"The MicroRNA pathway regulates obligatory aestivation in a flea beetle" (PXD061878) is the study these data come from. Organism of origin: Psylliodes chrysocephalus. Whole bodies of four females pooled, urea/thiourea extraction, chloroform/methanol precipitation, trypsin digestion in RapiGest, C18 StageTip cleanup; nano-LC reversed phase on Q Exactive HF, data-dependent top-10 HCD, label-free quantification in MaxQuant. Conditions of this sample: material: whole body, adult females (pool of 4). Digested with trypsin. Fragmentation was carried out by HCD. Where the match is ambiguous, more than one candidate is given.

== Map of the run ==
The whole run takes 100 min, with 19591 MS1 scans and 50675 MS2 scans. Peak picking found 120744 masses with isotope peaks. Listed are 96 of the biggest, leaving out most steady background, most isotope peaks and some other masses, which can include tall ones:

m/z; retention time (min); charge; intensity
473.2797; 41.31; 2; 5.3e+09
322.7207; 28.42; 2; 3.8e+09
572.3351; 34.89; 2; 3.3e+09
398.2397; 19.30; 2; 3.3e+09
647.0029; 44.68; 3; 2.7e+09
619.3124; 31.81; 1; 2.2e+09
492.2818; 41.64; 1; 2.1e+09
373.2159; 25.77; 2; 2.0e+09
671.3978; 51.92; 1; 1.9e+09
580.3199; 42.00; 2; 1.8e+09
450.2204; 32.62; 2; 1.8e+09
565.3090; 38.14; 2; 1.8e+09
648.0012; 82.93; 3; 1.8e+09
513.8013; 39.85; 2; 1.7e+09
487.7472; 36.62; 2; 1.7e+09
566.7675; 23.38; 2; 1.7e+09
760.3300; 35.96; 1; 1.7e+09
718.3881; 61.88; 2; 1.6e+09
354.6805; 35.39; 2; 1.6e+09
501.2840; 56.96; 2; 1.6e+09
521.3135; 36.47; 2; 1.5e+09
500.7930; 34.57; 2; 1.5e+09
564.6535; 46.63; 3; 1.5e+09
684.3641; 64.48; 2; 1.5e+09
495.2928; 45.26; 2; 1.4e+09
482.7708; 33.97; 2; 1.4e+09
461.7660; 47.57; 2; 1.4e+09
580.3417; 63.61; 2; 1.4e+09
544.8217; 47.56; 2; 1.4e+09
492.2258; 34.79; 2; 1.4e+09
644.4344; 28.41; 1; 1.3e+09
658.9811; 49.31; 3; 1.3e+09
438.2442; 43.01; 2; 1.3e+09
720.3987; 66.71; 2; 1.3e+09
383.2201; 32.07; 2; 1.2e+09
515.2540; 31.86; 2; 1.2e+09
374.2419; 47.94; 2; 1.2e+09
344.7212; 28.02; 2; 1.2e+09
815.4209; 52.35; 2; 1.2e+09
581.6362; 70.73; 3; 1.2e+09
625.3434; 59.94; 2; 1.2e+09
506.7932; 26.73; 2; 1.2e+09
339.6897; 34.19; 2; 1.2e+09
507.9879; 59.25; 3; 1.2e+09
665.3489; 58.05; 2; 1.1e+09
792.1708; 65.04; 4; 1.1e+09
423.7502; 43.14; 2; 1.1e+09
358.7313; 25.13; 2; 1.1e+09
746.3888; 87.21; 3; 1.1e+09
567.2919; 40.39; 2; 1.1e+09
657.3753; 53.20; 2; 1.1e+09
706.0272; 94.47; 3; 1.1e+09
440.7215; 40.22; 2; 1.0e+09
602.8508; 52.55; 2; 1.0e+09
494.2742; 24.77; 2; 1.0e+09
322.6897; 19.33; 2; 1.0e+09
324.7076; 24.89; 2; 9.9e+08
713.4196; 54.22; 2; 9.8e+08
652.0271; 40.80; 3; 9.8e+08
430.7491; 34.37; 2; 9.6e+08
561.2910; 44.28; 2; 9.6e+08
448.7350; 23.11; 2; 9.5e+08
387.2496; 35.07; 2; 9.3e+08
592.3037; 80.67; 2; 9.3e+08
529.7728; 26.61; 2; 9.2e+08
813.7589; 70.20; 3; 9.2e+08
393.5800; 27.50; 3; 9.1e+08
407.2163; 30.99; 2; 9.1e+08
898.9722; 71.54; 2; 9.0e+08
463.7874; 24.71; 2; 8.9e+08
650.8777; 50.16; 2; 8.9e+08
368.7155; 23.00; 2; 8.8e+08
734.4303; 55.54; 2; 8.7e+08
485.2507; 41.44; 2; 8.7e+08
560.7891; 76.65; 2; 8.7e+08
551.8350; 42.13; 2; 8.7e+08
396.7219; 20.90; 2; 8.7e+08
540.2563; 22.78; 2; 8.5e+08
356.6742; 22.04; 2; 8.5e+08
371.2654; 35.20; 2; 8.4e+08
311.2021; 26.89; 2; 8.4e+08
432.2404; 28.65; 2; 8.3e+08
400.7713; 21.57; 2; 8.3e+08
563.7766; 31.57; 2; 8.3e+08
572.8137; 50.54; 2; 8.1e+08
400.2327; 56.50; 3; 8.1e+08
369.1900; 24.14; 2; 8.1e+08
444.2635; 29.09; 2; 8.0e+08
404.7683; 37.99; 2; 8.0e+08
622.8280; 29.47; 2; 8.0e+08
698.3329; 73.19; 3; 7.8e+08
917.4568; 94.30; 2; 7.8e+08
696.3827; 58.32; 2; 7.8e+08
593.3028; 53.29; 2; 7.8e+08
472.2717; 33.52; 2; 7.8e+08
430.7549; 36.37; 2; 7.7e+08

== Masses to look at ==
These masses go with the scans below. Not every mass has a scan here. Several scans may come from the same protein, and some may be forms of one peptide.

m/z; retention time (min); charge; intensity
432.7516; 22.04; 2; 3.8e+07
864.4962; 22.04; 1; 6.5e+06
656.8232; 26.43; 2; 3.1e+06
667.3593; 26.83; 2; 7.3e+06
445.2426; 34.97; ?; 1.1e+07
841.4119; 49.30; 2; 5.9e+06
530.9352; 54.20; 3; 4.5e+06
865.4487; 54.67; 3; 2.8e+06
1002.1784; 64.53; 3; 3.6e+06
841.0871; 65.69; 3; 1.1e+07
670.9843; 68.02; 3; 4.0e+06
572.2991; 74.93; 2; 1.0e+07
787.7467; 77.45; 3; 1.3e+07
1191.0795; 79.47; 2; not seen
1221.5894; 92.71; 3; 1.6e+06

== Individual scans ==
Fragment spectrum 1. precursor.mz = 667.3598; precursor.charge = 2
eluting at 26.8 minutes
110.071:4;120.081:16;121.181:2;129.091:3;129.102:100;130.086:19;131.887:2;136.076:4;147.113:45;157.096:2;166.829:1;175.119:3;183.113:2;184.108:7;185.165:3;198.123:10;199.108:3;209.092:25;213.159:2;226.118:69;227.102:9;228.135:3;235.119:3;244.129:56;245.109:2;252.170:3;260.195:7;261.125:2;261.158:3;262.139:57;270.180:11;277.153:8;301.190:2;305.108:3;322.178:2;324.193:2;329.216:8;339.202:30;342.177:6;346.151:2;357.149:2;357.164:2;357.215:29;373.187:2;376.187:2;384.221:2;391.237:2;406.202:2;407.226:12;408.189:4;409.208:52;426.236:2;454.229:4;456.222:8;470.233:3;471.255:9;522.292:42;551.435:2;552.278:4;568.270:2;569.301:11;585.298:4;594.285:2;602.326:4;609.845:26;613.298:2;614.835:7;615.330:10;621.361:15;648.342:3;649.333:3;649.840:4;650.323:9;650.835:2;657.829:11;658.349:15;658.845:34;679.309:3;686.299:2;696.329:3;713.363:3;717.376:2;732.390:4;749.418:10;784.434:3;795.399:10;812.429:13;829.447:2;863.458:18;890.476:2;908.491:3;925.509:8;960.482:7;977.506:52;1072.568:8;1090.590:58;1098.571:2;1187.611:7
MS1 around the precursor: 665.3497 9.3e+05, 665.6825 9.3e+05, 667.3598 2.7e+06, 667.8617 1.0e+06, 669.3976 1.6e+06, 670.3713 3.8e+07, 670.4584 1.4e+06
Annotation: 147.113 is y(1) +K, 262.139 is y(2) +D, 409.208 is y(3) +F, 522.292 is y(4) +L, 621.361 is y(5) +V, 749.418 is y(6) +Q, 863.458 is y(7) +N, 977.506 is y(8) +N, 1090.590 is y(9) +L, 609.845 is y(10)++ +K, 244.129 is b(2) +DK, 357.215 is b(3) +L, 471.255 is b(4) +N, 585.298 is b(5) +N, 713.363 is b(6) +Q, 812.429 is b(7) +V, 925.509 is b(8) +L, 1187.611 is b(10) +FD, 129.102 is y(1)-H2O, 130.086 is y(1)-NH3, 732.390 is y(6)-NH3, 960.482 is y(8)-NH3, 226.118 is b(2)-H2O, 227.102 is b(2)-NH3, 339.202 is b(3)-H2O, 454.229 is b(4)-NH3, 568.270 is b(5)-NH3, 696.329 is b(6)-NH3, 795.399 is b(7)-NH3, 908.491 is b(8)-NH3, 329.216 is a(3), 784.434 is a(7), 658.349 is precursor-H2O++, 658.845 is precursor-NH3++, 185.165 is internal VL-CO, 213.159 is internal VL, 228.135 is internal LN, 261.158 is internal LF, 342.177 is internal LNN, 357.149 is internal NNQ, 376.187 is internal LFD, 456.222 is internal NNQV, 470.233 is internal LNNQ, 120.081 is imm F
Possible peptides:
  DKLNNQVLFDK, 99%

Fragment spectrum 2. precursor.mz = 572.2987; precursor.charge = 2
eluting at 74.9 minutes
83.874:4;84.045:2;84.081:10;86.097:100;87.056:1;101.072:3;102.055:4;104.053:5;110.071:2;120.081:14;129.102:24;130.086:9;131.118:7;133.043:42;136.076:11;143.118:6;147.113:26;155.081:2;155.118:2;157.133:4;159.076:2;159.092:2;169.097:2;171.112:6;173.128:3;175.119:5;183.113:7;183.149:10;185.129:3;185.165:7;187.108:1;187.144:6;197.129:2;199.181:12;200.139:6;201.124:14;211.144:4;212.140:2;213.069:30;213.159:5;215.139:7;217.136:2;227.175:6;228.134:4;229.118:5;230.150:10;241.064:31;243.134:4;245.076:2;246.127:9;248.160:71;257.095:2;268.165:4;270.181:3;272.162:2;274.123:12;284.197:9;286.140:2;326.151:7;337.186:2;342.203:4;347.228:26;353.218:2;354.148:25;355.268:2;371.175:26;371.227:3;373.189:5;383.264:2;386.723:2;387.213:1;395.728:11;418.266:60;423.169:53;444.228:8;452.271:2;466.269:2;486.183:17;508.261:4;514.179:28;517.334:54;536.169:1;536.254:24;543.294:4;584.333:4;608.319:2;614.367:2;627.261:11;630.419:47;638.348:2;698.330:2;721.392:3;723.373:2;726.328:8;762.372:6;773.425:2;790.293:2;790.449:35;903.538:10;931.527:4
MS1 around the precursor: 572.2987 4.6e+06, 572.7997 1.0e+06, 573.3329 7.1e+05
Annotation: 147.113 is y(1) +K, 248.160 is y(2) +T, 347.228 is y(3) +V, 418.266 is y(4) +A, 517.334 is y(5) +V, 630.419 is y(6) +L, 790.449 is y(7) +C[+57.0215], 395.728 is y(7)++, 903.538 is y(8) +L, 452.271 is y(8)++, 241.064 is b(2) +C[+39.9949]P, 354.148 is b(3) +L, 514.179 is b(4) +C[+57.0215], 627.261 is b(5) +L, 726.328 is b(6) +V, 129.102 is y(1)-H2O, 130.086 is y(1)-NH3, 230.150 is y(2)-H2O, 773.425 is y(7)-NH3, 386.723 is y(7)-H2O++, 387.213 is y(7)-NH3++, 213.069 is a(2), 326.151 is a(3), 486.183 is a(4), 143.118 is internal VA-CO, 171.112 is internal VA, 173.128 is internal VT-CO, 183.113 is internal VT-H2O, 183.149 is internal PL-CO, 185.165 is internal LV-CO, 201.124 is internal VT, 211.144 is internal PL, 213.159 is internal LV, 246.127 is internal LC[+57.0215]-CO, 270.181 is internal VAV, 272.162 is internal AVT, 274.123 is internal LC[+57.0215], 284.197 is internal LVA, 371.175 is internal PLC[+57.0215], 371.227 is internal VAVT, 373.189 is internal C[+57.0215]LV, 383.264 is internal LVAV, 444.228 is internal C[+57.0215]LVA, 84.081 is imm K-NH3, 86.097 is imm L/I, 133.043 is imm C(cam)
Possible peptides:
  C[+39.9949]PLC[+57.0215]LVAVTK, 75%

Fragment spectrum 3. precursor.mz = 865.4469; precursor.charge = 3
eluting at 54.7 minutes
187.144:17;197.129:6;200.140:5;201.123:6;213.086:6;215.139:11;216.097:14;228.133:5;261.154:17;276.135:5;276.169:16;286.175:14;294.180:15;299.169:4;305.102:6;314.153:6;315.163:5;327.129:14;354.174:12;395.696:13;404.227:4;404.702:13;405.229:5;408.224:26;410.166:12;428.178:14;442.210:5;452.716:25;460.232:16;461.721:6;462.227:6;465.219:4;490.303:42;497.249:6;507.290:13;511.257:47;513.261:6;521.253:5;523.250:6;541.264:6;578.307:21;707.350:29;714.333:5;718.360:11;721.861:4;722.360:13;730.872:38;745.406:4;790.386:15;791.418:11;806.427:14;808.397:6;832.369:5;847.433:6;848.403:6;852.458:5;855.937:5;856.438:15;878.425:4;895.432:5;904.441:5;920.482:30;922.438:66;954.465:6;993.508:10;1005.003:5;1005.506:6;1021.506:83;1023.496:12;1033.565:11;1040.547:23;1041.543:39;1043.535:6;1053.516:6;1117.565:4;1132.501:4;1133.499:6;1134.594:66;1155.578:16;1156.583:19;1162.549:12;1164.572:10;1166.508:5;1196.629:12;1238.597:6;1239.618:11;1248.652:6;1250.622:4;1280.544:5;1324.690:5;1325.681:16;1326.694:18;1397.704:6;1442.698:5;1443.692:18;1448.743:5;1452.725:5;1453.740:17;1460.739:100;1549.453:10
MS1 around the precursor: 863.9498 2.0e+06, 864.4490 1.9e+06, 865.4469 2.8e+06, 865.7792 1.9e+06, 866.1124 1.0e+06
Annotation: 261.154 is y(2) +NK, 408.224 is y(3) +F, 507.290 is y(4) +V, 806.427 is y(7) +GEI, 920.482 is y(8) +N, 1033.565 is y(9) +I, 1248.652 is y(11) +NT, 465.219 is b(5), 578.307 is b(6) +I, 707.350 is b(7) +E, 354.174 is b(7)++, 808.397 is b(8) +T, 404.702 is b(8)++, 922.438 is b(9) +N, 461.721 is b(9)++, 1021.506 is b(10) +V, 511.257 is b(10)++, 1134.594 is b(11) +I, 1460.739 is b(14) +PDN, 730.872 is b(14)++, 790.386 is b(8)-H2O, 395.696 is b(8)-H2O++, 904.441 is b(9)-H2O, 452.716 is b(9)-H2O++, 1117.565 is b(11)-NH3, 1442.698 is b(14)-H2O, 1443.692 is b(14)-NH3, 721.861 is b(14)-H2O++, 722.360 is b(14)-NH3++, 993.508 is a(10), 187.144 is internal TI-CO, 197.129 is internal TI-H2O, 200.140 is internal NI-CO, 213.086 is internal PD, 215.139 is internal TI, 216.097 is internal TN, 228.133 is internal NI, 327.129 is internal PDN, 428.178 is internal PDNT, 541.264 is internal PDNTI, 462.227 is b(9)++ M+1
Possible peptides:
  HVGGNIETNVIPDNTINGEIVFNK, 99%

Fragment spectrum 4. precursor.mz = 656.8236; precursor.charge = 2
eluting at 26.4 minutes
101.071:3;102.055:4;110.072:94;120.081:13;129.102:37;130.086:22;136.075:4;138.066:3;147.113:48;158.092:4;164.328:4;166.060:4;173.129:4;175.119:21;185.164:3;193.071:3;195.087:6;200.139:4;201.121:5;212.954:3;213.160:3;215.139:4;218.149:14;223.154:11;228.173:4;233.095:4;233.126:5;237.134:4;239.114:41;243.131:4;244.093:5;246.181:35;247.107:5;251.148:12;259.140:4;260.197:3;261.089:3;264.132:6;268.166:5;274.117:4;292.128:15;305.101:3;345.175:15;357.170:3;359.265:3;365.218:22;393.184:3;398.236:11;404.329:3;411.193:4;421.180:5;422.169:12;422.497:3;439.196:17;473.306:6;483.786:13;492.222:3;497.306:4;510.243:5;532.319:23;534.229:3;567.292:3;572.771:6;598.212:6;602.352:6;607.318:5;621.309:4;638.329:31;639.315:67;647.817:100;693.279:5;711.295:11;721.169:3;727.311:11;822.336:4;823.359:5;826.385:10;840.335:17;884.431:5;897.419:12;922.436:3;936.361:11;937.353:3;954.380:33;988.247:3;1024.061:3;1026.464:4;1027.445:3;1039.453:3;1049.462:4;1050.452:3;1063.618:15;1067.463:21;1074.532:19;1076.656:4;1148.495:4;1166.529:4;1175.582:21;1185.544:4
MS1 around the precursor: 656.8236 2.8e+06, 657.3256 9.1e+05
Annotation: 147.113 is y(1) +K, 246.181 is y(2) +V, 359.265 is y(3) +I, 473.306 is y(4) +N, 602.352 is y(5) +E, 1074.532 is y(9), 1175.582 is y(10) +T, 239.114 is b(2) +HT, 598.212 is b(5) +DDE, 711.295 is b(6) +I, 840.335 is b(7) +E, 954.380 is b(8) +N, 1067.463 is b(9) +I, 1166.529 is b(10) +V, 129.102 is y(1)-H2O, 130.086 is y(1)-NH3, 228.173 is y(2)-H2O, 693.279 is b(6)-H2O, 822.336 is b(7)-H2O, 936.361 is b(8)-H2O, 937.353 is b(8)-NH3, 1049.462 is b(9)-H2O, 647.817 is precursor-H2O++, 185.164 is internal IV-CO, 213.160 is internal IV, 215.139 is internal EI-CO, 243.131 is internal EI, 244.093 is internal EN, 102.055 is imm E, 110.072 is imm H
Possible peptides:
  HTDDEIENIVK, 99%

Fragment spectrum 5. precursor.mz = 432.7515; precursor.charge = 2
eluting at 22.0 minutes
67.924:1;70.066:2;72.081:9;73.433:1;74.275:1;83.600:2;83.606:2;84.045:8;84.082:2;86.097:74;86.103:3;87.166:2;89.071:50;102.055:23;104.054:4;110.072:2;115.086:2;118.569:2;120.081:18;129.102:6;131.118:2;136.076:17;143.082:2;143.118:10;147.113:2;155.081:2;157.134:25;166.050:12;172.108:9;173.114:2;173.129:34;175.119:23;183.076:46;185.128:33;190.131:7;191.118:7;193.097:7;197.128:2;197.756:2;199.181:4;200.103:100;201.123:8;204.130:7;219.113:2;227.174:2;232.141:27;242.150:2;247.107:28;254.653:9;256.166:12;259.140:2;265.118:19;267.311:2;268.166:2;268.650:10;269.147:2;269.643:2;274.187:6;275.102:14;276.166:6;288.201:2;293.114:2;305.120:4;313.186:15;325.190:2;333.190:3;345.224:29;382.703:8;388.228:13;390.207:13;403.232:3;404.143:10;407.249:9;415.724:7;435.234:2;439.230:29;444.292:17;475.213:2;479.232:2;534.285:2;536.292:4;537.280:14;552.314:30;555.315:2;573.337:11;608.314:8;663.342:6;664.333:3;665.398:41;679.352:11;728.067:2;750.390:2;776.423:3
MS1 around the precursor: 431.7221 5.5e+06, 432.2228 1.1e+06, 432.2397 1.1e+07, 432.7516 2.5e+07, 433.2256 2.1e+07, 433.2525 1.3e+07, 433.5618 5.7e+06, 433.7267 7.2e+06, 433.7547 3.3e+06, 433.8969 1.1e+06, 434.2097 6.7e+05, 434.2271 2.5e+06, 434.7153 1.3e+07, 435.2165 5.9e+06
Annotation: 175.119 is y(1) +R, 276.166 is y(2) +T, 439.230 is y(3) +Y, 552.314 is y(4) +I, 665.398 is y(5) +L, 200.103 is b(2) +AQ, 313.186 is b(3) +L, 259.140 is y(2)-NH3, 776.423 is y(6)-NH3, 388.228 is y(6)-H2O++, 183.076 is b(2)-NH3, 172.108 is a(2), 84.045 is imm Q-NH3, 86.097 is imm L/I, 136.076 is imm Y
Possible peptides:
  AQLIYTR, 98%

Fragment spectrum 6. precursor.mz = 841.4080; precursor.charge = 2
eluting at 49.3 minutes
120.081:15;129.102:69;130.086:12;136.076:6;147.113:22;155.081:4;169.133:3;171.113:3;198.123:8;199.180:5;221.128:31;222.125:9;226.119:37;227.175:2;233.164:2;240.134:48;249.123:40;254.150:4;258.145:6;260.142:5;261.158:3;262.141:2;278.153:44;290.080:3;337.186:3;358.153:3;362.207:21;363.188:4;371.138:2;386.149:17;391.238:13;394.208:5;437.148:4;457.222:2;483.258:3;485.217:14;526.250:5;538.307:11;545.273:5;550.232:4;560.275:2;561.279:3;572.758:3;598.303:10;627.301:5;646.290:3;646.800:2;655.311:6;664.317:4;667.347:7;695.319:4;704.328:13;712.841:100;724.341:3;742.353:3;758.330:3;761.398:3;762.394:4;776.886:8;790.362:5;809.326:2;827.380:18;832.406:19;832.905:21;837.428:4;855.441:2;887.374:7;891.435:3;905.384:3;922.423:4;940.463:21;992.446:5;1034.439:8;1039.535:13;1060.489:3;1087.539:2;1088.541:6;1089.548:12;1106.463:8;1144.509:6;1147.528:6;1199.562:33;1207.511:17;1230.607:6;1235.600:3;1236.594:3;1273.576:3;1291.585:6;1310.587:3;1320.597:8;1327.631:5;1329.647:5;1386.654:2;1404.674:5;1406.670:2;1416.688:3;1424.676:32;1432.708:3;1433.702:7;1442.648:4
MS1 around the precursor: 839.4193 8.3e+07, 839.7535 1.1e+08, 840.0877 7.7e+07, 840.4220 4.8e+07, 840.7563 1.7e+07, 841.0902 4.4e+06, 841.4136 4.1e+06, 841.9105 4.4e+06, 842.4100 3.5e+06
Annotation: 147.113 is y(1) +K, 278.153 is y(2) +M, 391.238 is y(3) +I, 538.307 is y(4) +F, 667.347 is y(5) +E, 827.380 is y(6) +C[+57.0215], 940.463 is y(7) +L, 1039.535 is y(8) +V, 1199.562 is y(9) +C[+57.0215], 1327.631 is y(10) +Q, 664.317 is y(10)++, 1424.676 is y(11) +P, 712.841 is y(11)++, 776.886 is y(12)++ +K, 258.145 is b(2) +EK, 483.258 is b(4) +PQ, 742.353 is b(6) +C[+57.0215]V, 855.441 is b(7) +L, 1144.509 is b(9) +C[+57.0215]E, 572.758 is b(9)++, 1291.585 is b(10) +F, 646.290 is b(10)++, 1404.674 is b(11) +I, 129.102 is y(1)-H2O, 130.086 is y(1)-NH3, 260.142 is y(2)-H2O, 1310.587 is y(10)-NH3, 655.311 is y(10)-H2O++, 1406.670 is y(11)-H2O, 704.328 is y(11)-NH3++, 240.134 is b(2)-H2O, 337.186 is b(3)-H2O, 724.341 is b(6)-H2O, 837.428 is b(7)-H2O, 1273.576 is b(10)-H2O, 1386.654 is b(11)-H2O, 832.406 is precursor-H2O++, 832.905 is precursor-NH3++, 198.123 is internal PQ-CO, 226.119 is internal PQ, 233.164 is internal FI-CO, 261.158 is internal FI, 290.080 is internal C[+57.0215]E, 386.149 is internal PQC[+57.0215], 437.148 is internal C[+57.0215]EF, 485.217 is internal PQC[+57.0215]V, 550.232 is internal LC[+57.0215]EF, 598.303 is internal PQC[+57.0215]VL, 758.330 is internal PQC[+57.0215]VLC[+57.0215], 120.081 is imm F
Possible peptides:
  EKPQC[+57.0215]VLC[+57.0215]EFIMK, 99%

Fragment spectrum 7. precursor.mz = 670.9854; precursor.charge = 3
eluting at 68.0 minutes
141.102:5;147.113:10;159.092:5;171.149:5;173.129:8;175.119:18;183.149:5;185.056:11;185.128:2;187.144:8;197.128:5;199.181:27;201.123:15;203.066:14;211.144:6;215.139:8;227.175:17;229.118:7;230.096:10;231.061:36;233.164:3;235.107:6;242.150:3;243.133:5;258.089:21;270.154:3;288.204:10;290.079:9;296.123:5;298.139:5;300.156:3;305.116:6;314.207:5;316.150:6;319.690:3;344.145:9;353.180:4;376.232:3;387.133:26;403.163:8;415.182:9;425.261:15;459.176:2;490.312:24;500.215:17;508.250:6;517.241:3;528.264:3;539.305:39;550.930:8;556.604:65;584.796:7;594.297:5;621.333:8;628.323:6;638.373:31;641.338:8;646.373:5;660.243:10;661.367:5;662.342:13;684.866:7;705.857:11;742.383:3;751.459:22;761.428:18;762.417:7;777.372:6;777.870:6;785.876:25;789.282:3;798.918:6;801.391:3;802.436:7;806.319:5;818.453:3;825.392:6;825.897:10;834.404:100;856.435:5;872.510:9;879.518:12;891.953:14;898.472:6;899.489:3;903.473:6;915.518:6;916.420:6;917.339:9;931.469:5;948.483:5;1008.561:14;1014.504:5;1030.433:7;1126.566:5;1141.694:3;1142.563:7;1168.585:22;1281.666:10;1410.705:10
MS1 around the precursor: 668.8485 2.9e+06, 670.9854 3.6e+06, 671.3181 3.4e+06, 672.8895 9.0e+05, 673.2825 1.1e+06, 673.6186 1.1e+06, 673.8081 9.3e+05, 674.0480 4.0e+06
Annotation: 175.119 is y(1) +R, 288.204 is y(2) +L, 425.261 is y(3) +H, 539.305 is y(4) +N, 270.154 is y(4)++, 638.373 is y(5) +V, 319.690 is y(5)++, 751.459 is y(6) +L, 376.232 is y(6)++, 879.518 is y(7) +Q, 1008.561 is y(8) +E, 1168.585 is y(9) +C[+57.0215], 584.796 is y(9)++, 1281.666 is y(10) +L, 641.338 is y(10)++, 1410.705 is y(11) +E, 705.857 is y(11)++, 785.876 is y(12)++ +C[+57.0215], 834.404 is y(13)++ +P, 556.604 is y(13)+++, 594.297 is y(14)+++ +L, 231.061 is b(2) +DD, 344.145 is b(3) +L, 777.372 is y(12)-NH3++, 825.392 is y(13)-H2O++, 825.897 is y(13)-NH3++, 203.066 is a(2), 316.150 is a(3), 183.149 is internal LP-CO, 201.123 is internal DL-CO, 211.144 is internal LP, 215.139 is internal EL-CO, 229.118 is internal DL, 230.096 is internal PC[+57.0215]-CO, 242.150 is internal QL, 243.133 is internal EL, 258.089 is internal PC[+57.0215], 290.079 is internal C[+57.0215]E, 387.133 is internal PC[+57.0215]E, 403.163 is internal C[+57.0215]EL, 500.215 is internal LPC[+57.0215]E, 660.243 is internal PC[+57.0215]ELC[+57.0215], 777.870 is y(12)-NH3++ M+1
Possible peptides:
  DDLPC[+57.0215]ELC[+57.0215]EQLVNHLR, 99%

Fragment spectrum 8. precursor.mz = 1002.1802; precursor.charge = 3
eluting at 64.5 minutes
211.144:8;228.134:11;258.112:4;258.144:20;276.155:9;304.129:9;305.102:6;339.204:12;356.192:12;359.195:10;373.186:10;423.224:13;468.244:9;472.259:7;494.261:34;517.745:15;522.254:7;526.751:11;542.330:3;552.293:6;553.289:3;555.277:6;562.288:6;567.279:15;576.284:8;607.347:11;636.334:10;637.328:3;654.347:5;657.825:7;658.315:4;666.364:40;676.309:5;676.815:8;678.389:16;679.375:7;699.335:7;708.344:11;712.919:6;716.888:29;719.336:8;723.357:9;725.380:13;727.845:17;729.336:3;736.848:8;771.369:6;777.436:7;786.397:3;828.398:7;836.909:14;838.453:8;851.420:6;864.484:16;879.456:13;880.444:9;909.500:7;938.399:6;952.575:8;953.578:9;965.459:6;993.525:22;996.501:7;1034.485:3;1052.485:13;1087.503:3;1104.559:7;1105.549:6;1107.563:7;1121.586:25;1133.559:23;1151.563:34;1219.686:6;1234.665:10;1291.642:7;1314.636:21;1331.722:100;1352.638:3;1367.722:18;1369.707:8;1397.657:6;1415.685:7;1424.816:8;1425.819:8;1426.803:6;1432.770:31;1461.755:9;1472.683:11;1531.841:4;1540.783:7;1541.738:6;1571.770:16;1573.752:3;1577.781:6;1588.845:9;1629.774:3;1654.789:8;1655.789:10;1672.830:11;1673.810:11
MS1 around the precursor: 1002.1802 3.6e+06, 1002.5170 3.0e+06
Annotation: 276.155 is y(2) +EK, 423.224 is y(3) +F, 494.261 is y(4) +A, 607.347 is y(5) +I, 678.389 is y(6) +A, 864.484 is y(8) +SV, 993.525 is y(9) +E, 1121.586 is y(10) +Q, 1234.665 is y(11) +I, 1331.722 is y(12) +P, 666.364 is y(12)++, 1432.770 is y(13) +T, 716.888 is y(13)++, 1531.841 is y(14) +V, 1588.845 is y(15) +G, 228.134 is b(2) +NL, 356.192 is b(3) +Q, 723.357 is b(6) +MVH, 851.420 is b(7) +Q, 965.459 is b(8) +N, 1052.485 is b(9) +S, 526.751 is b(9)++, 1151.563 is b(10) +V, 576.284 is b(10)++, 1314.636 is b(11) +Y, 657.825 is b(11)++, 1415.685 is b(12) +T, 708.344 is b(12)++, 1472.683 is b(13) +G, 736.848 is b(13)++, 1571.770 is b(14) +V, 786.397 is b(14)++, 1672.830 is b(15) +T, 836.909 is b(15)++, 258.144 is y(2)-H2O, 1104.559 is y(10)-NH3, 552.293 is y(10)-H2O++, 1034.485 is b(9)-H2O, 517.745 is b(9)-H2O++, 1133.559 is b(10)-H2O, 567.279 is b(10)-H2O++, 1397.657 is b(12)-H2O, 699.335 is b(12)-H2O++, 727.845 is b(13)-H2O++, 1654.789 is b(15)-H2O, 1655.789 is b(15)-NH3, 828.398 is b(15)-NH3++, 1105.549 is b(20)-NH3++, 211.144 is internal PI, 339.204 is internal PIQ, 359.195 is internal TGVT, 468.244 is internal PIQE, 472.259 is internal LQMV, 555.277 is internal PIQES, 654.347 is internal PIQESV
Possible peptides:
  NLQMVHQNSVYTGVTPIQESVAIAFEK via the M+1 peak, 99%

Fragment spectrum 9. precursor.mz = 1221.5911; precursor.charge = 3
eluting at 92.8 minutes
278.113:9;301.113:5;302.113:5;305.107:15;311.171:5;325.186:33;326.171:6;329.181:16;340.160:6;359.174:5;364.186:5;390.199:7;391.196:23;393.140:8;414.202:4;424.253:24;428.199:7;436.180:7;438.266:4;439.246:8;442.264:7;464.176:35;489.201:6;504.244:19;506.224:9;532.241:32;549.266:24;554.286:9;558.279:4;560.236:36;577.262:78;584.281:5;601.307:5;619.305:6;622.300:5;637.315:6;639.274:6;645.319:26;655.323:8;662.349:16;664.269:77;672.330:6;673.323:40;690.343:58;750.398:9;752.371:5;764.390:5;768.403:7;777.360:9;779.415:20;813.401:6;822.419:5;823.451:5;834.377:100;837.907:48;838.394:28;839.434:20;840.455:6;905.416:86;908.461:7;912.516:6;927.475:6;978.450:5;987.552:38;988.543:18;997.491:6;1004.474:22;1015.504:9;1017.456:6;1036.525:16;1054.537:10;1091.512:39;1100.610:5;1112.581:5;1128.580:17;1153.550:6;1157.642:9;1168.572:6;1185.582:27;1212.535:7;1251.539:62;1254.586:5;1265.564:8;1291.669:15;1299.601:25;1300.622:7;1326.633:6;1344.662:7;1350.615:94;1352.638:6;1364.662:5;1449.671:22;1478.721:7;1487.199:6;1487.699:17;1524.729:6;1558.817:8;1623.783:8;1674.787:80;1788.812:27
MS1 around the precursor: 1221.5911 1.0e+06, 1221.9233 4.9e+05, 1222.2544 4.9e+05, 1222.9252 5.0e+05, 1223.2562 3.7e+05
Annotation: 390.199 is y(3) +NEK, 504.244 is y(4) +N, 664.269 is y(5) +C[+57.0215], 777.360 is y(6) +L, 834.377 is y(7) +G, 905.416 is y(8) +A, 1004.474 is y(9) +V, 1091.512 is y(10) +S, 1251.539 is y(11) +C[+57.0215], 1350.615 is y(12) +V, 1449.671 is y(13) +V, 1674.787 is y(15) +PQ, 837.907 is y(15)++, 1788.812 is y(16) +N, 1487.199 is y(27)++, 414.202 is b(4), 577.262 is b(5) +Y, 690.343 is b(6) +I, 1015.504 is b(9) +PDL, 1128.580 is b(10) +I, 1344.662 is b(12) +DT, 1478.721 is y(27)-NH3++, 560.236 is b(5)-NH3, 672.330 is b(6)-H2O, 673.323 is b(6)-NH3, 997.491 is b(9)-H2O, 1326.633 is b(12)-H2O, 549.266 is a(5), 662.349 is a(6), 278.113 is internal NY, 301.113 is internal ADN, 325.186 is internal PQV, 326.171 is internal IPD, 340.160 is internal NPQ, 359.174 is internal VVC[+57.0215], 391.196 is internal NYI, 393.140 is internal DNY, 424.253 is internal PQVV, 464.176 is internal ADNY, 506.224 is internal DNYI, 584.281 is internal PQVVC[+57.0215], 655.323 is internal PDLIDT, 1487.699 is y(27)++ M+1
Possible peptides:
  IADNYIPDLIDTLASQMNPQVVC[+57.0215]SVAGLC[+57.0215]NNEK, 99%

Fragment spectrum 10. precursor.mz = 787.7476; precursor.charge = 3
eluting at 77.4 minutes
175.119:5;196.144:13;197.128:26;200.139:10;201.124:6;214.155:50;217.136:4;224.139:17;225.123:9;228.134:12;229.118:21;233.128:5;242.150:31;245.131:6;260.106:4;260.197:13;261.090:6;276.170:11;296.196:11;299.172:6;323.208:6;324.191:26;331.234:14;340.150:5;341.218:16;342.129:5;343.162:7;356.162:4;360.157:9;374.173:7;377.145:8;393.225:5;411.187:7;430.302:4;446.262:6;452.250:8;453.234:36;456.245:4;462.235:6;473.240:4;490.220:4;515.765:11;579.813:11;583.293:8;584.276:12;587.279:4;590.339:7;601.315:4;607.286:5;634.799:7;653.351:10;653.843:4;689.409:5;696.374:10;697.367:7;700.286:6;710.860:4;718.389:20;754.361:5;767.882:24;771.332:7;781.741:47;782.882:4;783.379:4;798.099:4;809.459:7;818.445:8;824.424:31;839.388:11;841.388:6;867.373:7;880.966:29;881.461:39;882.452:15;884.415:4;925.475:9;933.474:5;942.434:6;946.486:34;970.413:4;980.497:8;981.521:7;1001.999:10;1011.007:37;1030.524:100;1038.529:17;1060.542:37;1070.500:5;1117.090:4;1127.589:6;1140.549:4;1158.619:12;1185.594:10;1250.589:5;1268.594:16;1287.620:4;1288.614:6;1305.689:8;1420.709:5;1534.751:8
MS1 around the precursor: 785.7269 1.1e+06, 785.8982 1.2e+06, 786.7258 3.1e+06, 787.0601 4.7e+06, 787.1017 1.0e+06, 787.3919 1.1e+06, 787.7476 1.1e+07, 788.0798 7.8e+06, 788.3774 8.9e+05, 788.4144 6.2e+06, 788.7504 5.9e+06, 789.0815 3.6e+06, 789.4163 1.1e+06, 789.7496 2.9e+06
Annotation: 260.197 is y(2) +LK, 331.234 is y(3) +A, 430.302 is y(4) +V, 590.339 is y(5) +C[+57.0215], 818.445 is y(7) +EV, 933.474 is y(8) +D, 1030.524 is y(9) +P, 515.765 is y(9)++, 1158.619 is y(10) +K, 579.813 is y(10)++, 1305.689 is y(11) +F, 653.351 is y(11)++, 1420.709 is y(12) +D, 710.860 is y(12)++, 1534.751 is y(13) +N, 767.882 is y(13)++, 824.424 is y(14)++ +L, 880.966 is y(15)++ +L, 946.486 is y(16)++ +M, 1011.007 is y(17)++ +E, 1060.542 is y(18)++ +V, 1117.090 is y(19)++ +L, 242.150 is b(2) +QL, 341.218 is b(3) +V, 1001.999 is y(17)-H2O++, 224.139 is b(2)-H2O, 225.123 is b(2)-NH3, 323.208 is b(3)-H2O, 324.191 is b(3)-NH3, 452.250 is b(4)-H2O, 453.234 is b(4)-NH3, 583.293 is b(5)-H2O, 584.276 is b(5)-NH3, 696.374 is b(6)-H2O, 809.459 is b(7)-H2O, 1038.529 is b(9)-H2O, 1185.594 is b(10)-H2O, 214.155 is a(2), 781.741 is precursor-H2O+++, 200.139 is internal LN-CO, 201.124 is internal VE-CO, 217.136 is internal ML-CO, 228.134 is internal LN, 229.118 is internal VE, 245.131 is internal ML, 260.106 is internal VC[+57.0215], 261.090 is internal EM, 276.170 is internal FK, 342.129 is internal PDE, 343.162 is internal LND, 356.162 is internal EML-H2O, 360.157 is internal VEM, 374.173 is internal EML, 377.145 is internal NDF, 456.245 is internal LLND, 473.240 is internal LVEM, 881.461 is y(15)++ M+1
Possible peptides:
  QLVEMLLNDFKPDEVC[+57.0215]VALK, 99%

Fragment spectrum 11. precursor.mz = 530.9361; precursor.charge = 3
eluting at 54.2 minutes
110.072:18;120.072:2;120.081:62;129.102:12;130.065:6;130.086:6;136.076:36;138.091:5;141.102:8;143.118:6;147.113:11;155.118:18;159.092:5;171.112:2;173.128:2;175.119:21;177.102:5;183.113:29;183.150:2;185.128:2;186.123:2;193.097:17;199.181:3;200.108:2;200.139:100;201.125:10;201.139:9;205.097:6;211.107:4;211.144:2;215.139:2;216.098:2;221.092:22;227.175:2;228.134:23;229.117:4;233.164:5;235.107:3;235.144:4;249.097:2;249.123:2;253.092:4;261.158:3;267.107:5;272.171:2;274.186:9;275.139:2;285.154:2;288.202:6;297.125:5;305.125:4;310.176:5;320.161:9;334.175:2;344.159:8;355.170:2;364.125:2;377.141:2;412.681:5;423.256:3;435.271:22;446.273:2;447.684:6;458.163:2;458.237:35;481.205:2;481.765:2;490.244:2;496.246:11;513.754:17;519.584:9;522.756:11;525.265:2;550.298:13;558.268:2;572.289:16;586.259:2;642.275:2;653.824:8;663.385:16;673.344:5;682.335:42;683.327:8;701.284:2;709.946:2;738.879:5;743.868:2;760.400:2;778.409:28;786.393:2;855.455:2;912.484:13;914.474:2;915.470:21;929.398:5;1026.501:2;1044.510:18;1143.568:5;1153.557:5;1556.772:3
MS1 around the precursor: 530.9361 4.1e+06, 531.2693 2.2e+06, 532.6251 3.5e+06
Annotation: 175.119 is y(1) +R, 288.202 is y(2) +L, 435.271 is y(3) +F, 550.298 is y(4) +D, 663.385 is y(5) +L, 778.409 is y(6) +D, 915.470 is y(7) +H, 458.237 is y(7)++, 1044.510 is y(8) +E, 522.756 is y(8)++, 1143.568 is y(9) +V, 572.289 is y(9)++, 653.824 is y(10)++ +Y, 682.335 is y(11)++ +G, 738.879 is y(12)++ +L, 228.134 is b(2) +NL, 285.154 is b(3) +G, 760.400 is y(6)-H2O, 1026.501 is y(8)-H2O, 513.754 is y(8)-H2O++, 211.107 is b(2)-NH3, 200.139 is a(2), 525.265 is precursor-NH3+++, 143.118 is internal LG-CO, 171.112 is internal LG, 193.097 is internal GY-CO, 221.092 is internal GY, 229.117 is internal VE, 233.164 is internal FL-CO, 249.097 is internal EH-H2O, 253.092 is internal HD, 261.158 is internal FL, 267.107 is internal EH, 320.161 is internal GYV, 334.175 is internal LGY, 481.205 is internal VEHD, 110.072 is imm H, 120.081 is imm F, 136.076 is imm Y
Possible peptides:
  NLGYVEHDLDFLR, 99%

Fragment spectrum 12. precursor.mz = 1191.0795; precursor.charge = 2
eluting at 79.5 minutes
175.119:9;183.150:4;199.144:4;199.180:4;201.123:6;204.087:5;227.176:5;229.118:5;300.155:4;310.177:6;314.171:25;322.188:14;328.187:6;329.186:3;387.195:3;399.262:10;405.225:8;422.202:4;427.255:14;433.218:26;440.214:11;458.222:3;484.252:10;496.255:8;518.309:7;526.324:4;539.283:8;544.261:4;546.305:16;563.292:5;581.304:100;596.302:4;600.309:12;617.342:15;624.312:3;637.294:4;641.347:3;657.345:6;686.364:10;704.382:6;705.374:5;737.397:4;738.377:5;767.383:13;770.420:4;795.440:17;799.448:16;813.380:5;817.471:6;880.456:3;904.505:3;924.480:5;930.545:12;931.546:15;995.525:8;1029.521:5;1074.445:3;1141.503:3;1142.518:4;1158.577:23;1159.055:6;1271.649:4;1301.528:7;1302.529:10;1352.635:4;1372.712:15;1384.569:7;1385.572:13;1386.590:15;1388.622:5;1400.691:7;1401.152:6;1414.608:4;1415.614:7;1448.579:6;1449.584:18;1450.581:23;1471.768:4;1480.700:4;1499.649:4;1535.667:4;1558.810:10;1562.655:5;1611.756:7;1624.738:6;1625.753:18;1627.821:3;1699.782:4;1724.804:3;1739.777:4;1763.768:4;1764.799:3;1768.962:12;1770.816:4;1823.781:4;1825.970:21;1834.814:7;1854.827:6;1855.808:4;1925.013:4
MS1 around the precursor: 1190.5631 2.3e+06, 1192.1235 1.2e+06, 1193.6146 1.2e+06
Annotation: 175.119 is y(1) +R, 387.195 is y(3) +PD, 484.252 is y(4) +P, 581.304 is y(5) +P, 767.383 is y(6) +W, 880.456 is y(7) +L, 1352.635 is y(11), 1480.700 is y(12) +Q, 1611.756 is y(13) +M, 1724.804 is y(14) +I, 227.176 is b(2) +II, 657.345 is b(6), 770.420 is b(7) +I, 1029.521 is b(9) +MQ, 1158.577 is b(10) +E, 1388.622 is b(12) +DD, 563.292 is y(5)-H2O, 199.180 is a(2), 328.187 is internal IVD
Possible peptides:
  IIVDSEIMQEDDLLWPPPDR, 90%

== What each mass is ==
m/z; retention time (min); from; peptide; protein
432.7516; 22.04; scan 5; AQLIYTR; 40S ribosomal protein S25 (A0A9P0D3X4)
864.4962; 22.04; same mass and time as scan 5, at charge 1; AQLIYTR; 40S ribosomal protein S25 (A0A9P0D3X4)
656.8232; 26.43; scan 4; HTDDEIENIVK; Pulmonary surfactant-associated protein B (A0A9P0CT77)
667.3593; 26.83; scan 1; DKLNNQVLFDK; 40S ribosomal protein S25 (A0A9P0D3X4)
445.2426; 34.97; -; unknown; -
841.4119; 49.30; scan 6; EKPQC[+57.0215]VLC[+57.0215]EFIMK; Pulmonary surfactant-associated protein B (A0A9P0CT77)
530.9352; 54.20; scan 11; NLGYVEHDLDFLR; Prefoldin subunit 3 (A0A9P0D579)
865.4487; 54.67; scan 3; HVGGNIETNVIPDNTINGEIVFNK; Pulmonary surfactant-associated protein B (A0A9P0CT77)
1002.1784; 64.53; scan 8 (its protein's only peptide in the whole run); NLQMVHQNSVYTGVTPIQESVAIAFEK via the M+1 peak; Aminotransferase class I/classII large domain-containing protein (A0A9P0CMN2) (rests on one peptide)
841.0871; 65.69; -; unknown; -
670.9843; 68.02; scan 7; DDLPC[+57.0215]ELC[+57.0215]EQLVNHLR; Pulmonary surfactant-associated protein B (A0A9P0CT77)
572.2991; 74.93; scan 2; C[+39.9949]PLC[+57.0215]LVAVTK (uncertain); Pulmonary surfactant-associated protein B (A0A9P0CT77), if the peptide is right
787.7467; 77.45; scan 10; QLVEMLLNDFKPDEVC[+57.0215]VALK; Pulmonary surfactant-associated protein B (A0A9P0CT77)
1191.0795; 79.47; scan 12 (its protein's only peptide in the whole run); IIVDSEIMQEDDLLWPPPDR; Mago nashi (A0A9P0D9T3) (rests on one peptide)
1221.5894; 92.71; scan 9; IADNYIPDLIDTLASQMNPQVVC[+57.0215]SVAGLC[+57.0215]NNEK; Pulmonary surfactant-associated protein B (A0A9P0CT77)

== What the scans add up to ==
- Scans 1 and 5: 2 peptides of 40S ribosomal protein S25 (PSYICH_LOCUS11416, A0A9P0D3X4). These scans cover residues 41-51 and 104-110 of its 119 residues.
- Scans 3, 4, 6, 7, 9 and 10: 6 peptides of Pulmonary surfactant-associated protein B (PSYICH_LOCUS5570, A0A9P0CT77). These scans cover residues 126-158, 282-297, 582-601, 619-642, 649-661 and 671-681 of its 823 residues. Scan 2 may belong here too.